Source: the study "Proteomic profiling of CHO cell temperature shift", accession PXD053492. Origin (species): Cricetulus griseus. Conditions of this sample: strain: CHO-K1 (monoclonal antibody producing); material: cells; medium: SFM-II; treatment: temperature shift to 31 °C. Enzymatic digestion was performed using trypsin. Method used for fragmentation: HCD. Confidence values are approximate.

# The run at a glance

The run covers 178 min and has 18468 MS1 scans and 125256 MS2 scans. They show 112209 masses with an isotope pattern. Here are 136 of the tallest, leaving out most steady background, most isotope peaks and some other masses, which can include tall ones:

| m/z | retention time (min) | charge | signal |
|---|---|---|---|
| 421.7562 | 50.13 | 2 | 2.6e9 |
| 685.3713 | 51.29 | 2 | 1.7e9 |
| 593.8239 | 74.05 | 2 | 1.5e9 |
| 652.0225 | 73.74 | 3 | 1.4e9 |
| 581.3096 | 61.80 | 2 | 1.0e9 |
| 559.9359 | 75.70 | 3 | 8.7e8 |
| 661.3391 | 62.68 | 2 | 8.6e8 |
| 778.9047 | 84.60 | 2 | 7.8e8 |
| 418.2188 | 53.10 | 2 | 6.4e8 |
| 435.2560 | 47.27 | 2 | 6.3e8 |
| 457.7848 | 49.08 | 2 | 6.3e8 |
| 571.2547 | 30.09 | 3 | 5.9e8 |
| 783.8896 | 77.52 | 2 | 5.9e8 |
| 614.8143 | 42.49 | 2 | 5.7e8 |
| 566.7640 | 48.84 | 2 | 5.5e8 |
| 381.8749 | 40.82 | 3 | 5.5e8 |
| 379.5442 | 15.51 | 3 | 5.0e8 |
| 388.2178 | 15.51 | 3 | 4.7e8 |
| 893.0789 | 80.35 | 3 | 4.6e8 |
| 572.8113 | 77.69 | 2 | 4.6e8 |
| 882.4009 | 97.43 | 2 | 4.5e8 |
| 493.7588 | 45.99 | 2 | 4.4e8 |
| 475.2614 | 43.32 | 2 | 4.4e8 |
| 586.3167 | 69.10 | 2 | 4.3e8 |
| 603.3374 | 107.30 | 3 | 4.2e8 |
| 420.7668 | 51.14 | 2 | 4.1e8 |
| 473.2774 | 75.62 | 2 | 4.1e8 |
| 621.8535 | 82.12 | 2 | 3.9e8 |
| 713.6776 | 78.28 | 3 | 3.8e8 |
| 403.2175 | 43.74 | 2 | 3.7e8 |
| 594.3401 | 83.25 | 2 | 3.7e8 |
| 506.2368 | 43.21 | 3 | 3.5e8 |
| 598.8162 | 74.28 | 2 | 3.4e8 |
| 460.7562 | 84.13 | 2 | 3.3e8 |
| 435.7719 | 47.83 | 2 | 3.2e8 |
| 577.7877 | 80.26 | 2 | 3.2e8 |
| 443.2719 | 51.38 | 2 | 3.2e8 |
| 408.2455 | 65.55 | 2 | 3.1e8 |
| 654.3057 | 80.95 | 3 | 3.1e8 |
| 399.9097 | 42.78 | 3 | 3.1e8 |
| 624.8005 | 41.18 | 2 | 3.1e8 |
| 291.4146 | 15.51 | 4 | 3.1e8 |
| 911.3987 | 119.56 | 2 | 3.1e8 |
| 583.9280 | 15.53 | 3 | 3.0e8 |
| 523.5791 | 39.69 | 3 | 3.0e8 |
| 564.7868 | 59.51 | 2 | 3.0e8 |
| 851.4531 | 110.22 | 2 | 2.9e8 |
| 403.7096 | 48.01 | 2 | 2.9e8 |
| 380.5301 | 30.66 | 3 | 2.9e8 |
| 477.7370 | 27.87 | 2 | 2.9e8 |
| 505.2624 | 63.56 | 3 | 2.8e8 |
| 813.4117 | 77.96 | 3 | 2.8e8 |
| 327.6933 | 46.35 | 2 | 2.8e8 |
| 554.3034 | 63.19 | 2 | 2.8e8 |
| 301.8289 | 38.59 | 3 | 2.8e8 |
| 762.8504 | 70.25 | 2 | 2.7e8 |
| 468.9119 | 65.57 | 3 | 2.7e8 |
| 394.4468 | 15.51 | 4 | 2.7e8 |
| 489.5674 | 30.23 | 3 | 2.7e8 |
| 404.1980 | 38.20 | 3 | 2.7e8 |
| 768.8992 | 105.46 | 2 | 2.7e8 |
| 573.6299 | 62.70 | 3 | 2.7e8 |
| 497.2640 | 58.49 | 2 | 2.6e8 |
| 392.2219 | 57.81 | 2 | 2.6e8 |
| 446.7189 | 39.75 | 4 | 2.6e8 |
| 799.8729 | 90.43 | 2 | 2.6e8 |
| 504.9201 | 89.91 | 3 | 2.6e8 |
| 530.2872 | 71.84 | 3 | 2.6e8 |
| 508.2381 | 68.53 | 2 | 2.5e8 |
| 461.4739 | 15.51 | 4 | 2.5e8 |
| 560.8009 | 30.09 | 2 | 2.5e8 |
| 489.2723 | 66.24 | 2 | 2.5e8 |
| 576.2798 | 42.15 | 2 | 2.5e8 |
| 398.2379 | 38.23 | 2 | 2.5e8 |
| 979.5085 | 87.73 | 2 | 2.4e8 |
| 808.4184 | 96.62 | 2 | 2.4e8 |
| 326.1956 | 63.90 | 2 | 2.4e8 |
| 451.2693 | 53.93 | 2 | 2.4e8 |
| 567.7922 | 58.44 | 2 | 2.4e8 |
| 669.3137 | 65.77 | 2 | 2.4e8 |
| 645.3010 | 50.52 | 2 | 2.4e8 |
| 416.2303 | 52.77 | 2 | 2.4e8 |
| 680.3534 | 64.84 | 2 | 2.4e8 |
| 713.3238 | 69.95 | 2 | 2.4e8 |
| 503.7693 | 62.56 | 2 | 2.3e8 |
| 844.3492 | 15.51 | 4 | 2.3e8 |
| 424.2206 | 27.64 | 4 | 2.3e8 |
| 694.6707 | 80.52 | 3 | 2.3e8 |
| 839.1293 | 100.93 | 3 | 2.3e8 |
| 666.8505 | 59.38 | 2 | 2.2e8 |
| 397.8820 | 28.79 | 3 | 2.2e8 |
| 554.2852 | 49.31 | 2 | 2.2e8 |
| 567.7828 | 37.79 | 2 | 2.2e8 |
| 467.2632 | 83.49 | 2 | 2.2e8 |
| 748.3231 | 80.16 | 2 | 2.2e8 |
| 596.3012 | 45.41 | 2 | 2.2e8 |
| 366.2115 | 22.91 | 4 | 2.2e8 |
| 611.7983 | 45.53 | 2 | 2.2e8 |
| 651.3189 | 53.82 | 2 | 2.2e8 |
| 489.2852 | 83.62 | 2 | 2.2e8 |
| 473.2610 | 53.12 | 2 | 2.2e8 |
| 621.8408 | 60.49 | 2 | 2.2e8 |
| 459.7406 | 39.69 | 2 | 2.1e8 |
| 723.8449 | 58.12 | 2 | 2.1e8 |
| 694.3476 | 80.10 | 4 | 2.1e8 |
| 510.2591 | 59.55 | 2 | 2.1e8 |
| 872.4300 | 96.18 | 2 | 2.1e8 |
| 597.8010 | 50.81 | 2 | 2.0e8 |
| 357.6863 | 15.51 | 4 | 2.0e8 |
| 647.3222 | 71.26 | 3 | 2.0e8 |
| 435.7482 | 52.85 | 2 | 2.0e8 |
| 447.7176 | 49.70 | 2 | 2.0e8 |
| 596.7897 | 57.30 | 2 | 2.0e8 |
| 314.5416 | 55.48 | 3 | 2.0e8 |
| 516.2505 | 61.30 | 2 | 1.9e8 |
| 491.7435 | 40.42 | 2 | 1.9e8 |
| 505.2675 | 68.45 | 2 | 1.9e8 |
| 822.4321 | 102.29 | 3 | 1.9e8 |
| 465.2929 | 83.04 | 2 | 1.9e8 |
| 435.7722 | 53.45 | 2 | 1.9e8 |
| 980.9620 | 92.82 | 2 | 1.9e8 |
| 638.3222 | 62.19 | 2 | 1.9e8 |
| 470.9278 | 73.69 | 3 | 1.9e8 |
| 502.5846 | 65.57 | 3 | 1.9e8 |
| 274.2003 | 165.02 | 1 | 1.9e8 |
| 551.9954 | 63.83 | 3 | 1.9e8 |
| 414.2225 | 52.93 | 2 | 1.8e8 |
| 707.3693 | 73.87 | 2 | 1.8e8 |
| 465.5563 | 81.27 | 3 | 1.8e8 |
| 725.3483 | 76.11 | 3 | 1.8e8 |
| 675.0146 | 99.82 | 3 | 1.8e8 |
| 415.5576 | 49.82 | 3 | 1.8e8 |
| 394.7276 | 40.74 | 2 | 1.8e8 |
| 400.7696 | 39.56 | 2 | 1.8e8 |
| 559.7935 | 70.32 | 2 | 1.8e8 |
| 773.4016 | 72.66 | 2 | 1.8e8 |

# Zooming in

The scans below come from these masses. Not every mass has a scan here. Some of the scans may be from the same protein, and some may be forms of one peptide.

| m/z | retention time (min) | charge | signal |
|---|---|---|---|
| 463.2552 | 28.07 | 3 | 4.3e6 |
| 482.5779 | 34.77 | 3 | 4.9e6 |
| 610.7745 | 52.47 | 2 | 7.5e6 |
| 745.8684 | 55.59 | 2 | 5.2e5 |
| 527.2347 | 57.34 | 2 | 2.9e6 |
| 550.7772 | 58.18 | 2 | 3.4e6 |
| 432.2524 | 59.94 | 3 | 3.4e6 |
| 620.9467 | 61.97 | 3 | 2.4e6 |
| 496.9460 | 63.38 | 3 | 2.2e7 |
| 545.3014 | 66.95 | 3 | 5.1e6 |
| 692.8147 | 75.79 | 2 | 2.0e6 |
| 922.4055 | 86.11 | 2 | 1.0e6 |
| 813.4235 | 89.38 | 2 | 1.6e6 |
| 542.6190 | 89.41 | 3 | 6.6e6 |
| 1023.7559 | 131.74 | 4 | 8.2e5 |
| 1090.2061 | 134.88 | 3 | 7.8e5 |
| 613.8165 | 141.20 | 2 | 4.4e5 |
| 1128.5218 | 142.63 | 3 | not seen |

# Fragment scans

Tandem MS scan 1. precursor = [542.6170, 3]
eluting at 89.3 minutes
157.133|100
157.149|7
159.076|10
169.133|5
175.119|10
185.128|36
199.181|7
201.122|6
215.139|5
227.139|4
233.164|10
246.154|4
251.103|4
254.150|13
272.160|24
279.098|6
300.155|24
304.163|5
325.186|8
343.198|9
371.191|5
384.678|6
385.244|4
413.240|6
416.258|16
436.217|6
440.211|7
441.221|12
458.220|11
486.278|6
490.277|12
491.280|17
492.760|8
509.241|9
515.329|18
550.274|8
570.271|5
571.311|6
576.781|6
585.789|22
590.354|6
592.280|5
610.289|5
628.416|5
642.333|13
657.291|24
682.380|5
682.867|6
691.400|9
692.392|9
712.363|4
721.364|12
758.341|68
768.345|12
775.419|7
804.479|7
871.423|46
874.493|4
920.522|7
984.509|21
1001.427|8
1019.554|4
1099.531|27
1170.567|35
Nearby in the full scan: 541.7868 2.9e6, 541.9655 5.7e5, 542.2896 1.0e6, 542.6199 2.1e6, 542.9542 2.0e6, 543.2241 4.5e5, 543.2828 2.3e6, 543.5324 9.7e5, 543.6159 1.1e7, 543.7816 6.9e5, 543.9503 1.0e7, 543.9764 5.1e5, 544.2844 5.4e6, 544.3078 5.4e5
Interpretation: ALSAIADLLTSEHER
ID confidence: 0.99
Runners-up: n/a
From: Catenin delta-1 isoform X9 (Ctnnd1, A0A9J7JUF5)
Explained peaks:
157.13	a2
159.08	internal SA
175.12	y1
185.13	b2
201.12	internal LS
215.14	internal LT
254.15	b3-18
272.16	b3
300.16	internal IAD
304.16	y2
325.19	b4-18
343.20	b4
371.19	internal AIAD
385.24	internal LSAI
413.24	internal IADL
436.22	y7^2
441.22	y3
492.76	y8^2
550.27	y9^2
570.27	y4
576.78	y10-18^2
585.79	y10^2
642.33	b7
657.29	y5
712.36	y13-18^2
721.36	y13^2
758.34	y6
871.42	y7
984.51	y8
1099.53	y9
1170.57	y10
Likely interfering peptide: HSGNITFDEIVGIAR/3 at m/z 543.62, with y2 246.15, y4 416.26, y5 515.33, b6 610.29, y6 628.42, b9 1001.43, y9 1019.55

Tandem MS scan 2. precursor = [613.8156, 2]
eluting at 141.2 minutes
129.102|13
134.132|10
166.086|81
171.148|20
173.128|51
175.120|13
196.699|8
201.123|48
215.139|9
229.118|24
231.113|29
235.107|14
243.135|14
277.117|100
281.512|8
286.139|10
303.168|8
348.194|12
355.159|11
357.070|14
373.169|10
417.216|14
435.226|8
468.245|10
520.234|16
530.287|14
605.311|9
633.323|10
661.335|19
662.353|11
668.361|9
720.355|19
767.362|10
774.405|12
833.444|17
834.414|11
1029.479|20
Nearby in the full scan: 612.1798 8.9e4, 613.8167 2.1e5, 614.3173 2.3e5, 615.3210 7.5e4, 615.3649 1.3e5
Interpretation: SLFSLGDIVEF
ID confidence: 0.99
Runners-up: n/a
From: Complement component receptor 1-like protein (Cr1l, A0A9J7G080)
Explained peaks:
166.09	y1
173.13	a2
201.12	b2
229.12	internal DI
235.11	internal FS
277.12	y2-18
286.14	internal LGD
348.19	b3
373.17	internal SLGD
417.22	b4-18
435.23	b4
530.29	b5-18
605.31	p-17^2
720.36	b7
774.41	y7-18
833.44	b8

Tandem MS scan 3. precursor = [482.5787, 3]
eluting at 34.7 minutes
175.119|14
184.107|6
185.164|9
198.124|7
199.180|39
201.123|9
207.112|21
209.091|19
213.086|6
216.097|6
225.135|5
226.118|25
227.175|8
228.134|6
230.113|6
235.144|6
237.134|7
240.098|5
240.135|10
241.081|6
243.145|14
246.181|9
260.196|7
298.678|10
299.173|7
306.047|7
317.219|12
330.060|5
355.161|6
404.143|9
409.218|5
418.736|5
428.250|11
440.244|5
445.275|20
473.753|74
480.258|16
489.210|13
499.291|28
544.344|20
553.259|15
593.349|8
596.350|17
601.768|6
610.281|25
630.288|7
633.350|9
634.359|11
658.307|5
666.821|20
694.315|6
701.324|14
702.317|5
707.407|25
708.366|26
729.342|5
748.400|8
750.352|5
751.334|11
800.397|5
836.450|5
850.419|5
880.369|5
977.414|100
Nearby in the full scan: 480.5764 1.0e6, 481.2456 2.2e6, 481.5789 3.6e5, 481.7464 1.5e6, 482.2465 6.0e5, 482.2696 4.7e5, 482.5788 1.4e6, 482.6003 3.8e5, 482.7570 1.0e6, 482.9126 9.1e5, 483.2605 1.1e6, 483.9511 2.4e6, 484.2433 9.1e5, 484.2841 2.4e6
Interpretation: LLNKPENC(cam)C(cam)GLK
ID confidence: 0.99
Runners-up: n/a
From: Inhibitor of nuclear factor kappa-B kinase subunit alpha (H671_3g8863, A0A061IAM0)
Explained peaks:
199.18	a2
227.18	b2
260.20	y2
317.22	y3
489.21	y8^2
553.26	y9^2
601.77	y10-17^2
610.28	y10^2
658.31	y11-17^2
666.82	y11^2
751.33	y6
880.37	y7
977.41	y8

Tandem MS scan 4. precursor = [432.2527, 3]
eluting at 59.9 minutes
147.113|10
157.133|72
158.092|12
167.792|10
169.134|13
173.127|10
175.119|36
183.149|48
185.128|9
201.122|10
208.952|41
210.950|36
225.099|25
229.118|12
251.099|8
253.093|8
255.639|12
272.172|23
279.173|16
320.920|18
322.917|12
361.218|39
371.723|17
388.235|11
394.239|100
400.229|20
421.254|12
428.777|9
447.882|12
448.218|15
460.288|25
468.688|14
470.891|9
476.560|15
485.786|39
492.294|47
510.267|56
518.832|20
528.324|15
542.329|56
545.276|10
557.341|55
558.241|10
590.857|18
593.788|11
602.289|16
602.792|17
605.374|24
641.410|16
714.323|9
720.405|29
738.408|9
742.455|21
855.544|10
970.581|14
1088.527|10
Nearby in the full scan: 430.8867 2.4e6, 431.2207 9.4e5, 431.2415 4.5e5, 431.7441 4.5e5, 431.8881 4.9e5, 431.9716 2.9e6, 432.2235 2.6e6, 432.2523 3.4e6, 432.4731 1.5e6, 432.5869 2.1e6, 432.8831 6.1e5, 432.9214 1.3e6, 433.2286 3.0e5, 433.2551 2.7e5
Interpretation: GGPIDLTLKQPR
ID confidence: 0.99
Runners-up: n/a
From: Inhibitor of nuclear factor kappa-B kinase subunit alpha (H671_3g8863, A0A061IAM0)
Explained peaks:
158.09	y1-17
175.12	y1
272.17	y2
394.24	y10^3
400.23	y3
485.79	y8^2
528.32	y4
542.33	y9^2
590.86	y10^2
641.41	y5
742.46	y6
855.54	y7

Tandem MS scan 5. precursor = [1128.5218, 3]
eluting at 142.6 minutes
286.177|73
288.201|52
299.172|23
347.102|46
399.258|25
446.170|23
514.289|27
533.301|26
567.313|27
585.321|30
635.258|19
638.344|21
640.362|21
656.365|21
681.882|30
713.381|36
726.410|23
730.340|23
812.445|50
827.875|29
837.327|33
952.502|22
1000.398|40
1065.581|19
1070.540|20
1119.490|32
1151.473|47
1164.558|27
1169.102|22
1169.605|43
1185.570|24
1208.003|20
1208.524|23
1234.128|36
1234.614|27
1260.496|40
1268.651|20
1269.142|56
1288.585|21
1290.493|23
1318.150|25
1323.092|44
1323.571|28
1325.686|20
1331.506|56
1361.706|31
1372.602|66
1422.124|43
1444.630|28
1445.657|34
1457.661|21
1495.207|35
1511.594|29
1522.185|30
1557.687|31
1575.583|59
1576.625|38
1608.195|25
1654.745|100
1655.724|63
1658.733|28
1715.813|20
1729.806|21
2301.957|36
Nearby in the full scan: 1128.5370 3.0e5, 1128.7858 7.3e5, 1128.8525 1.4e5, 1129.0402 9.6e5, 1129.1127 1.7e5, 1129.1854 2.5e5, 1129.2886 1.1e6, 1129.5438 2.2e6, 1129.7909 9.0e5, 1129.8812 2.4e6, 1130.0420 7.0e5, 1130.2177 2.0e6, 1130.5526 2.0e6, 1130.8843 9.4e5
Interpretation: AC(cam)DVPEELNFLINDVPLLAMEYC(cam)C(cam)GGDLR
ID confidence: 0.90
Runners-up: n/a
From: Inhibitor of nuclear factor kappa-B kinase subunit alpha (H671_3g8863, A0A061IAM0)
Explained peaks:
288.20	y2
347.10	b3
446.17	b4
730.34	internal PEELNF
827.88	y14^2
837.33	y7
1000.40	y8
1260.50	y10
1288.59	b11
1331.51	y11
1557.69	y13
1654.75	y14
1729.81	b15

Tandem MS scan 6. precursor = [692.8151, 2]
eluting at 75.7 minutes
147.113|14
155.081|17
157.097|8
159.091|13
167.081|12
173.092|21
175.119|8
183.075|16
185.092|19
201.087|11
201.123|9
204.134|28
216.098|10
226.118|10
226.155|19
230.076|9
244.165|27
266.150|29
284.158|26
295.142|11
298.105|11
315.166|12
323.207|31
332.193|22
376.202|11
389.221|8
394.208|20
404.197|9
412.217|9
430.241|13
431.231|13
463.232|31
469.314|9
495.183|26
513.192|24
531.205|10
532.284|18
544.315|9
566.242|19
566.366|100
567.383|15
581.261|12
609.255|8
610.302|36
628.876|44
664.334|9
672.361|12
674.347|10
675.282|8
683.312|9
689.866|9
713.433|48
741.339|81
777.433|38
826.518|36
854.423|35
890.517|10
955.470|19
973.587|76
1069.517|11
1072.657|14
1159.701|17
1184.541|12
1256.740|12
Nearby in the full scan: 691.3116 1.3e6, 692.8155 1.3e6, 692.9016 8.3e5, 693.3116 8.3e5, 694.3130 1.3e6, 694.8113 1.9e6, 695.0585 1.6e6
Interpretation: EADNTIMFMQGK
ID confidence: 0.99
Runners-up: n/a
From: Inhibitor of nuclear factor kappa-B kinase subunit alpha (H671_3g8863, A0A061IAM0)
Explained peaks:
147.11	y1
173.09	a2
183.08	b2-18
201.09	b2
204.13	y2
298.11	b3-18
315.17	y3-17
332.19	y3
463.23	y4
513.19	b5-18
531.21	b5
610.30	y5
741.34	y6
854.42	y7
955.47	y8
1069.52	y9
1184.54	y10

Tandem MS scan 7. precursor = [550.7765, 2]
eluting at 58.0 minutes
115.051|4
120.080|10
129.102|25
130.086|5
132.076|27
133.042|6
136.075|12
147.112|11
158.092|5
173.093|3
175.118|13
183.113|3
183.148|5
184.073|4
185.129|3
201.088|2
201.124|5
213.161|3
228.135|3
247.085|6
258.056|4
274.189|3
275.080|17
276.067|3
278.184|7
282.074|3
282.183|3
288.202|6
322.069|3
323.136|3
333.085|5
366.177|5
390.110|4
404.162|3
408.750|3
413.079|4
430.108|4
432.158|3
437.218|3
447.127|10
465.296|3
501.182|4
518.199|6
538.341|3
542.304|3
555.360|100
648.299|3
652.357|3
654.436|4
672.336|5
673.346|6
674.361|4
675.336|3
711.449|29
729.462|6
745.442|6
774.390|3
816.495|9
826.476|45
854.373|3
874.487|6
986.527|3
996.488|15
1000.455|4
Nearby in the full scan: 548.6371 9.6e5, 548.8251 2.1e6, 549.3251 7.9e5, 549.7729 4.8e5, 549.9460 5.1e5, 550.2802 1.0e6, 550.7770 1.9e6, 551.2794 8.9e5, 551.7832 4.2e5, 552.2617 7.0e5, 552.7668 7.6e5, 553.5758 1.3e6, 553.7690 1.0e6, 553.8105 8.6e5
Interpretation: NC(cam)DGVPALVR
ID confidence: 0.99
Runners-up: n/a
From: Catenin delta-1 isoform X9 (Ctnnd1, A0A9J7JUF5)
Explained peaks:
133.04	imm(C(cam))
158.09	y1-17
175.12	y1
185.13	internal AL
213.16	internal LV
247.09	a2
258.06	b2-17
274.19	y2
275.08	b2
278.18	y5^2
282.18	internal PAL
333.09	internal C(cam)DG
390.11	b3
447.13	b4
555.36	y5
711.45	y7
826.48	y8

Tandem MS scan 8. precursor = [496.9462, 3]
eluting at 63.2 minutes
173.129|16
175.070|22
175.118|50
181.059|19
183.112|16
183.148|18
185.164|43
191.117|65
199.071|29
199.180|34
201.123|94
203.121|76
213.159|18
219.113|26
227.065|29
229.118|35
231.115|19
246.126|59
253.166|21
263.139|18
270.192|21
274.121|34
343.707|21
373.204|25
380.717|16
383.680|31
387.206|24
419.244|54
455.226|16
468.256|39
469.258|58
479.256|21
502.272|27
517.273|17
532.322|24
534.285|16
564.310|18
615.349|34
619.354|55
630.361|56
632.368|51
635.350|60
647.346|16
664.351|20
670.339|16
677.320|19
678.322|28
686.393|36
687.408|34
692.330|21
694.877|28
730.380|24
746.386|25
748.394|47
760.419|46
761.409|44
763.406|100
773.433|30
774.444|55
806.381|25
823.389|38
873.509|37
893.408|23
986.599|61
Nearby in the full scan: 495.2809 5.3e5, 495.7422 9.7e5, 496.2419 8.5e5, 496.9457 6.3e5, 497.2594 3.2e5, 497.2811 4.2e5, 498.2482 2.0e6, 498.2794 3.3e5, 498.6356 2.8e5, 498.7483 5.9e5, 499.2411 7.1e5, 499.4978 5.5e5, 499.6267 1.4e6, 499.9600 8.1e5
Interpretation: VEC(cam)ILLQSEIRK isolated at M+1
ID confidence: 0.99
Runners-up: n/a
From: Complement component receptor 1-like protein (Cr1l, A0A9J7G080)
Explained peaks:
201.12	a2
229.12	b2
380.72	y6^2
387.21	internal C(cam)IL
615.35	y5-17
630.36	y10^2
632.37	y5
694.88	y11^2
760.42	y6
873.51	y7
986.60	y8

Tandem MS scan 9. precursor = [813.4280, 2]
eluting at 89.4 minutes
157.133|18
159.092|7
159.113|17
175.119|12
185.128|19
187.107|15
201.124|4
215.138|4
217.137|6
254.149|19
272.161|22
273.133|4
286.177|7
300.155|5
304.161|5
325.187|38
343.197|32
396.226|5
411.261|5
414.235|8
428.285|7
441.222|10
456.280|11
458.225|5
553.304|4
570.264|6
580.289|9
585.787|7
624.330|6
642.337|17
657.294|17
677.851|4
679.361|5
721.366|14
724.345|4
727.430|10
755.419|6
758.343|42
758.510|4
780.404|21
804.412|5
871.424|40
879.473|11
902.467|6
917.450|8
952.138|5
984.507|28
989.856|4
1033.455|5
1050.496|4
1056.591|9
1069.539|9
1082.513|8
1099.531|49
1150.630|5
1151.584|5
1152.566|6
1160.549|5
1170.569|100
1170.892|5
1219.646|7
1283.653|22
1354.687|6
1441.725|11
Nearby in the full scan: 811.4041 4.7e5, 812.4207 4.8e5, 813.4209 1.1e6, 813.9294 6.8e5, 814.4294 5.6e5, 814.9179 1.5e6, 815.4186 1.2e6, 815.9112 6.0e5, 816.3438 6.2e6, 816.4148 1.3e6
Same neutral mass as scan 1, in a different charge state and at about the same time. Recurring here: scan 1's y5, y6, y7, y8, y9, y10, y10^2 and y13^2.
Interpretation: ALSAIADLLTSEHER
ID confidence: 0.99
Runners-up: n/a
From: Catenin delta-1 isoform X9 (Ctnnd1, A0A9J7JUF5)
Explained peaks:
157.13	a2
175.12	y1
185.13	b2
201.12	internal LS
215.14	internal LT
254.15	b3-18
272.16	b3
300.16	internal IAD
304.16	y2
325.19	b4-18
343.20	b4
428.29	a5
441.22	y3
456.28	b5
570.26	y4
585.79	y10^2
624.33	b7-18
642.34	b7
657.29	y5
677.85	y12^2
721.37	y13^2
727.43	a8
755.42	b8
758.34	y6
804.41	p-18^2
871.42	y7
984.51	y8
1056.59	b11
1082.51	y9-17
1099.53	y9
1152.57	y10-18
1170.57	y10
1283.65	y11
1354.69	y12
1441.73	y13

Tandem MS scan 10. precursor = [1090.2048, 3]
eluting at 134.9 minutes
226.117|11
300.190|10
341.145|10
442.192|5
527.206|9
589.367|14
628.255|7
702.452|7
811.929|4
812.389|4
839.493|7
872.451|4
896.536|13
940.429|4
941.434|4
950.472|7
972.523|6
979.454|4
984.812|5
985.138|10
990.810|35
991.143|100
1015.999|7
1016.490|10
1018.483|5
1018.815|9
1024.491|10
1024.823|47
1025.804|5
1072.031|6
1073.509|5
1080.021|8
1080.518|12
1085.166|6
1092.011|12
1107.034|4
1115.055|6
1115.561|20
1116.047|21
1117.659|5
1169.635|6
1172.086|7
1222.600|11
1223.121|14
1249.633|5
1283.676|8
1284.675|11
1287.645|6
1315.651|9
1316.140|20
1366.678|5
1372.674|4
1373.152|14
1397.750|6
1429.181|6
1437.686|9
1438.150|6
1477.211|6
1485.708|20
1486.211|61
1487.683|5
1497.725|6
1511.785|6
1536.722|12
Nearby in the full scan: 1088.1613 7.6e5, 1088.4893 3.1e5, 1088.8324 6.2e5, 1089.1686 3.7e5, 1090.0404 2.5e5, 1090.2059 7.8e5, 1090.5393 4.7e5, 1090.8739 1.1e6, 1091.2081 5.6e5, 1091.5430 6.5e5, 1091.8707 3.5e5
Interpretation: VVTPQDGETLAQMMEQNLNC(cam)LGHLSTIIR
ID confidence: 0.90
Runners-up: n/a
From: Inhibitor of nuclear factor kappa-B kinase subunit alpha (H671_3g8863, A0A061IAM0)
Explained peaks:
300.19	b3
589.37	y5
702.45	y6
896.54	y8
1115.06	y19^2
1169.64	y10
1222.60	b12-17
1283.68	y11
1284.68	y11 M+1
1372.67	y24^2

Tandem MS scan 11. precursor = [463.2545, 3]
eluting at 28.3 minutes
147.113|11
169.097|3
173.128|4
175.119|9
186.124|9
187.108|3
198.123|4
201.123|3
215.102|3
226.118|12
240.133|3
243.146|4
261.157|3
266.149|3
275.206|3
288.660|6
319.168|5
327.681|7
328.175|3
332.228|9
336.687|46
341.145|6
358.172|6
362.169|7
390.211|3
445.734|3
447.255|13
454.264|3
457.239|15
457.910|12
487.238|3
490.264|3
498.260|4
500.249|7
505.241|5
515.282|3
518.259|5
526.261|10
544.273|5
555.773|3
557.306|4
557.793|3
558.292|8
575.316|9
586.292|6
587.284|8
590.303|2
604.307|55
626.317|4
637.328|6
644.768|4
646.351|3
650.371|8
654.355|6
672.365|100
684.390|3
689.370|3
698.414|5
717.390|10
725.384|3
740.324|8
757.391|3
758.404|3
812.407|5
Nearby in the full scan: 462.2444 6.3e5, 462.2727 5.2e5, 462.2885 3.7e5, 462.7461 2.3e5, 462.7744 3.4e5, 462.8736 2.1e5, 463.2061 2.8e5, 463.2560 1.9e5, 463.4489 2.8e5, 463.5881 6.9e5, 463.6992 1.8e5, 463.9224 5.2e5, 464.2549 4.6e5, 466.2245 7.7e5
Interpretation: not identified

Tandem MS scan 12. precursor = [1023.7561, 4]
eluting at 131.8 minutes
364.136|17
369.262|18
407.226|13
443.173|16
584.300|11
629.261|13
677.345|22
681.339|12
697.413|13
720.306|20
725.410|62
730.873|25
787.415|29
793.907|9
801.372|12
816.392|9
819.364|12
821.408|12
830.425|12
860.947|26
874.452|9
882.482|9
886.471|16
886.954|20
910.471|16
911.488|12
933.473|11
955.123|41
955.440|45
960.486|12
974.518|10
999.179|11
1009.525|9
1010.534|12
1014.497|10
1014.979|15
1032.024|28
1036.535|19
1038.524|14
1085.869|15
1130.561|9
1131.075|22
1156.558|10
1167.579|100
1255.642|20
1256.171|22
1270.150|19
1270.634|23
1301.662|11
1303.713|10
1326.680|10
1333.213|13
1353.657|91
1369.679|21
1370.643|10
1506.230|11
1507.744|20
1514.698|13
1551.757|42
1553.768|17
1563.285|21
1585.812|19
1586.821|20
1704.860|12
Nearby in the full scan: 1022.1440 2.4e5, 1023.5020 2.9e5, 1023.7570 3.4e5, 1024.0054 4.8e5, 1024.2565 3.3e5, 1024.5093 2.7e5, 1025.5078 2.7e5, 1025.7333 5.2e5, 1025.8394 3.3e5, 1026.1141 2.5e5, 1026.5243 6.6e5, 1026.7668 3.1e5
Interpretation: RVLPC(cam)VPSEEWPTPPTLQEAGLSHTEVLFVQDLTDE isolated at M+2
ID confidence: 0.85
Runners-up: RVLPC(cam)VPSEEWPTPPTLQ(deam)EAGLSHTEVLFVQDLTDE isolated at M+1 - 0.05
From: FAS-associated factor 2 (Faf2, A0A8C2MED2)
Explained peaks, taking the likeliest candidate:
364.14	y3
369.26	b3
443.17	internal PSEE
584.30	b10^2
677.35	b11^2
697.41	a6
720.31	y6
725.41	b6
801.37	y7-18
816.39	b14-17^2
819.36	y7
1038.52	b9
1167.58	b10
1270.15	y23^2
1353.66	b11
1506.23	b27^2
1551.76	b13
1553.77	b28-18^2

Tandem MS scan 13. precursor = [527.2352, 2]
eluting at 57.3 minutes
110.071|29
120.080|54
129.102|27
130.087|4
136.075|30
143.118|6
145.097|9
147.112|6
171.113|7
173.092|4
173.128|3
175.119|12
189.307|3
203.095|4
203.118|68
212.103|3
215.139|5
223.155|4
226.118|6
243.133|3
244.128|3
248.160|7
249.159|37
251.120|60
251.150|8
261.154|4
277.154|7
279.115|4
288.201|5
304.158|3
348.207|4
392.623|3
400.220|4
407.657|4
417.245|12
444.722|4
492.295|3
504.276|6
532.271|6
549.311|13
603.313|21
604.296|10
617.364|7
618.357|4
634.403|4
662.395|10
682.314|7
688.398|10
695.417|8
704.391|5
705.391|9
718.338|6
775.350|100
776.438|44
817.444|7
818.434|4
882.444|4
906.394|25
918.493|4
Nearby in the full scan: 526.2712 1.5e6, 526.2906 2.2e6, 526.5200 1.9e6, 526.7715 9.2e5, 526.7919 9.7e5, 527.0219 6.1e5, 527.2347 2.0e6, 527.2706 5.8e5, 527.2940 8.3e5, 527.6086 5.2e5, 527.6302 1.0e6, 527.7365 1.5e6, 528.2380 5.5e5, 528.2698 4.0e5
Interpretation: FMGDADLER
ID confidence: 0.99
Runners-up: n/a
From: Catenin delta-1 isoform X9 (Ctnnd1, A0A9J7JUF5)
Explained peaks:
120.08	imm(F)
175.12	y1
251.12	a2
279.12	b2
304.16	y2
400.22	y3-17
417.25	y3
532.27	y4
603.31	y5
718.34	y6
775.35	y7
906.39	y8
Likely interfering peptide: HLAGLGLTEAIDKNK/3 at m/z 527.30, with y1 147.11, b2 251.15, y2 261.15, b5 492.30, y4 504.28, b6 549.31, y5 617.36, b7 662.40, y6 688.40, y7 817.44, y8 918.49

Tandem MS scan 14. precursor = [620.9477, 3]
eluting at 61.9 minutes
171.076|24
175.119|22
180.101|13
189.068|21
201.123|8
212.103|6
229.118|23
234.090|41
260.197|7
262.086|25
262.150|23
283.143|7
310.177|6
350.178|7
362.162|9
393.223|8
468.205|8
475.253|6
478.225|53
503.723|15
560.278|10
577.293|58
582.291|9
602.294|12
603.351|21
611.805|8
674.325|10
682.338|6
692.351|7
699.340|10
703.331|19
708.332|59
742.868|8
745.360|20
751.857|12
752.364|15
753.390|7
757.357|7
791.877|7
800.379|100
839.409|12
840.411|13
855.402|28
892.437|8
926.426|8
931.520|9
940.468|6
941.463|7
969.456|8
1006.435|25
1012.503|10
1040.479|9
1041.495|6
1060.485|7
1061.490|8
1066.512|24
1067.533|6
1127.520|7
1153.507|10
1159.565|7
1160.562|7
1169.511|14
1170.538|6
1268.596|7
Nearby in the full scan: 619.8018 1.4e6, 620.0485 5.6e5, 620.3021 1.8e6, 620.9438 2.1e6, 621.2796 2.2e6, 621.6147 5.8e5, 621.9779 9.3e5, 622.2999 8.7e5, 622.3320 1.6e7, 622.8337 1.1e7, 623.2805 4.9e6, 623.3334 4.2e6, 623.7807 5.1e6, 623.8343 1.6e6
Interpretation: C(cam)TPPHVENAFMVSESR
ID confidence: 0.99
Runners-up: n/a
From: Complement component receptor 1-like protein (Cr1l, A0A9J7G080)
Explained peaks:
175.12	y1
201.12	internal VE-28
229.12	internal VE
234.09	a2
262.09	b2
262.15	y2
468.21	b8^2
478.23	y4
503.72	b9^2
560.28	internal PPHVE
577.29	y5
674.33	internal PPHVEN
703.33	y12^2
708.33	y6
751.86	y13^2
752.36	y13^2 M+1
800.38	y14^2
855.40	y7
1006.44	b9
1040.48	y9
1153.51	b10
1169.51	y10
1268.60	y11

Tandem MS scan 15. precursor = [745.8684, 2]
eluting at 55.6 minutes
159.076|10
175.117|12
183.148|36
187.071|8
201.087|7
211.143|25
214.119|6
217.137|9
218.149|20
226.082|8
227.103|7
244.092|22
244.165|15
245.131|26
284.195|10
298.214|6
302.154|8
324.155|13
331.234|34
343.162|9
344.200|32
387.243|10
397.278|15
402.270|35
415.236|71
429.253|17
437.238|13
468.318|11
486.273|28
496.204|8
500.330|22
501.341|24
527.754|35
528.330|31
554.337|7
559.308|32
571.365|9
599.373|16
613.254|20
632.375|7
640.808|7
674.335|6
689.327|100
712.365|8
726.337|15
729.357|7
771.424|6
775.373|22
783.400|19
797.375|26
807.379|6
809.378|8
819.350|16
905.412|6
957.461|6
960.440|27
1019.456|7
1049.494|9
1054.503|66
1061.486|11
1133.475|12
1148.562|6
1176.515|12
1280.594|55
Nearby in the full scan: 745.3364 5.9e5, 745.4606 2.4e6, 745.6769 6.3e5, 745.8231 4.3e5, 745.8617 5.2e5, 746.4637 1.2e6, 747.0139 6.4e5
Interpretation: LPPEPPADDPESVK
ID confidence: 0.90
Runners-up: n/a
From: FAS-associated factor 2 (Faf2, A0A8C2MED2)
Explained peaks:
183.15	a2
211.14	b2
324.16	internal PPE
437.24	b4
496.20	internal PPADD
527.75	y10^2
559.31	y5
640.81	y12^2
674.34	y6
689.33	y13^2
1054.50	y10
1280.59	y12

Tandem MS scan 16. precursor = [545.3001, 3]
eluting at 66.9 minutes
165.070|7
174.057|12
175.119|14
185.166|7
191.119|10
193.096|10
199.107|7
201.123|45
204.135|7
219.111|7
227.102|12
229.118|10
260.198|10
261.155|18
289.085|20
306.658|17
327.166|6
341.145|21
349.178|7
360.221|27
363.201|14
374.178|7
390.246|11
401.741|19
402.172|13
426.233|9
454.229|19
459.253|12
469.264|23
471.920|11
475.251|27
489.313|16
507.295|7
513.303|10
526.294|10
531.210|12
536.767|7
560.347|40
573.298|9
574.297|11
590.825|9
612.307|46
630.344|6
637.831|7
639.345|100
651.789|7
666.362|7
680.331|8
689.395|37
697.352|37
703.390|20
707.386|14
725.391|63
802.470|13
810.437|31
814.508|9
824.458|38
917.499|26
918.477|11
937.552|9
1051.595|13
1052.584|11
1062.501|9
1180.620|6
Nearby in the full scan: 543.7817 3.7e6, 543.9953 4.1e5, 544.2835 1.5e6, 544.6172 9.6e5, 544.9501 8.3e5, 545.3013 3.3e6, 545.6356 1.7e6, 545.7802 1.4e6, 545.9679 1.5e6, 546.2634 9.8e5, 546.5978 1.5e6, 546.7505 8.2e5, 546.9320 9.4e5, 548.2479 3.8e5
Interpretation: DLKPENIVLHDVGGK
ID confidence: 0.99
Runners-up: n/a
From: Inhibitor of nuclear factor kappa-B kinase subunit alpha (H671_3g8863, A0A061IAM0)
Explained peaks:
199.11	internal PE-28
201.12	a2
204.14	y2
227.10	internal PE
229.12	b2
261.16	y3
306.66	y6^2
341.15	internal PEN
349.18	b6^2
360.22	y4
363.20	y7^2
454.23	internal PENI
469.26	y13^3
475.25	y5
526.29	y10^2
590.83	y11^2
612.31	y6
630.34	y12-18^2
637.83	b11^2
639.35	y12^2
680.33	b6-17
697.35	b6
703.39	y13^2
707.39	y7-18
725.39	y7
810.44	b7
824.46	y8
937.55	y9
1051.60	y10
1180.62	y11

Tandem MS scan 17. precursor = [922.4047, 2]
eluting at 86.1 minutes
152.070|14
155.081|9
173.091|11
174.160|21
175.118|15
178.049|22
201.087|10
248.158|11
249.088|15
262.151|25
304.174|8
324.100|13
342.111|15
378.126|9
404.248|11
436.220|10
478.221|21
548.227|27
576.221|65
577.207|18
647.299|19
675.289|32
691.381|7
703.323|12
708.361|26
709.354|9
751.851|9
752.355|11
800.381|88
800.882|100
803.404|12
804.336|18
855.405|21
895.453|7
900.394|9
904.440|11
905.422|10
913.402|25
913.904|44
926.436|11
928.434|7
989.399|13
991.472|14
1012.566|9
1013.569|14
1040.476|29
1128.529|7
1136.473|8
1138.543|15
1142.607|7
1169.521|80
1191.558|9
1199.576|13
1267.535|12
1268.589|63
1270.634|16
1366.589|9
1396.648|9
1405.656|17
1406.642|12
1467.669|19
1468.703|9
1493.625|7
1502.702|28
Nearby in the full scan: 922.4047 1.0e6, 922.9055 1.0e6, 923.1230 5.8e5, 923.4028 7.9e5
Compared with scan 14, this peptide measures about 17.03 Da lighter. Shared peaks include that scan's y4, y7, y9, y10, y11, y12^2, y13^2 and y14^2. Moved by the same mass: that scan's b9 to 989.40, b10 to 1136.47.
Interpretation: C(pyrocam)TPPHVENAFMVSESR
ID confidence: 0.75
Runners-up: other - 0.25
From: Complement component receptor 1-like protein (Cr1l, A0A9J7G080), if the peptide is right
Explained peaks:
175.12	y1
262.15	y2
324.10	b3-18
342.11	b3
478.22	y4
548.23	a5
576.22	b5
647.30	a6
675.29	b6
703.32	y12^2
751.85	y13^2
752.36	y13^2 M+1
800.38	y14^2
800.88	y14^2 M+1
804.34	b7
855.41	y7
913.40	p-18^2
913.90	p-17^2
926.44	y8
989.40	b9
1040.48	y9
1136.47	b10
1169.52	y10
1267.54	b11
1268.59	y11
1366.59	b12
1405.66	y12
1502.70	y13

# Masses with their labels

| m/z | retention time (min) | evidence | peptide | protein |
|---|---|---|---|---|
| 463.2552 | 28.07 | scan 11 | not assigned | - |
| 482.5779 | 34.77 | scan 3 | LLNKPENC(cam)C(cam)GLK | Inhibitor of nuclear factor kappa-B kinase subunit alpha (A0A061IAM0) |
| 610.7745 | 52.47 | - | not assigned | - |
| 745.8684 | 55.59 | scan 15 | LPPEPPADDPESVK | Faf2 |
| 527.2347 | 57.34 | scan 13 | FMGDADLER | Ctnnd1 |
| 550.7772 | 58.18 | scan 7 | NC(cam)DGVPALVR | Ctnnd1 |
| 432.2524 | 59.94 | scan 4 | GGPIDLTLKQPR | Inhibitor of nuclear factor kappa-B kinase subunit alpha (A0A061IAM0) |
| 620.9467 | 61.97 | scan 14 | C(cam)TPPHVENAFMVSESR | Cr1l |
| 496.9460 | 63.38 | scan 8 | VEC(cam)ILLQSEIRK isolated at M+1 | Cr1l |
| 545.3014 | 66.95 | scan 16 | DLKPENIVLHDVGGK | Inhibitor of nuclear factor kappa-B kinase subunit alpha (A0A061IAM0) |
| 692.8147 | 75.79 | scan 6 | EADNTIMFMQGK | Inhibitor of nuclear factor kappa-B kinase subunit alpha (A0A061IAM0) |
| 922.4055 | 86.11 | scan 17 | C(pyrocam)TPPHVENAFMVSESR (uncertain) | Cr1l, if the peptide is right |
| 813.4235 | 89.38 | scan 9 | ALSAIADLLTSEHER | Ctnnd1 |
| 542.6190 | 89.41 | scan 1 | ALSAIADLLTSEHER | Ctnnd1 |
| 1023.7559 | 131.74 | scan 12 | RVLPC(cam)VPSEEWPTPPTLQEAGLSHTEVLFVQDLTDE isolated at M+2 | Faf2 |
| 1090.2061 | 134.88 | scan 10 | VVTPQDGETLAQMMEQNLNC(cam)LGHLSTIIR | Inhibitor of nuclear factor kappa-B kinase subunit alpha (A0A061IAM0) |
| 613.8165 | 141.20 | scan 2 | SLFSLGDIVEF | Cr1l |
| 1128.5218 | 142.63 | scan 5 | AC(cam)DVPEELNFLINDVPLLAMEYC(cam)C(cam)GGDLR | Inhibitor of nuclear factor kappa-B kinase subunit alpha (A0A061IAM0) |

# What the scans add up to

- Scans 1, 7, 9 and 13: 3 peptides of Catenin delta-1 isoform X9 (Ctnnd1, A0A9J7JUF5). These scans cover residues 69-77, 449-458 and 711-725 of its 998 residues.
- Scans 2, 8 and 14: 3 peptides of Complement component receptor 1-like protein (Cr1l, A0A9J7G080). These scans cover residues 237-263 and 359-370 of its 491 residues. Scan 17 may belong here too.
- Scans 3, 4, 5, 6, 10 and 16: 6 peptides of Inhibitor of nuclear factor kappa-B kinase subunit alpha (H671_3g8863, A0A061IAM0). These scans cover residues 20-48, 50-61, 88-102, 232-243, 578-589 and 641-669 of its 888 residues.
- Scans 12 and 15: 2 peptides of FAS-associated factor 2 (Faf2, A0A8C2MED2). These scans cover residues 350-363 and 410-445 of its 445 residues.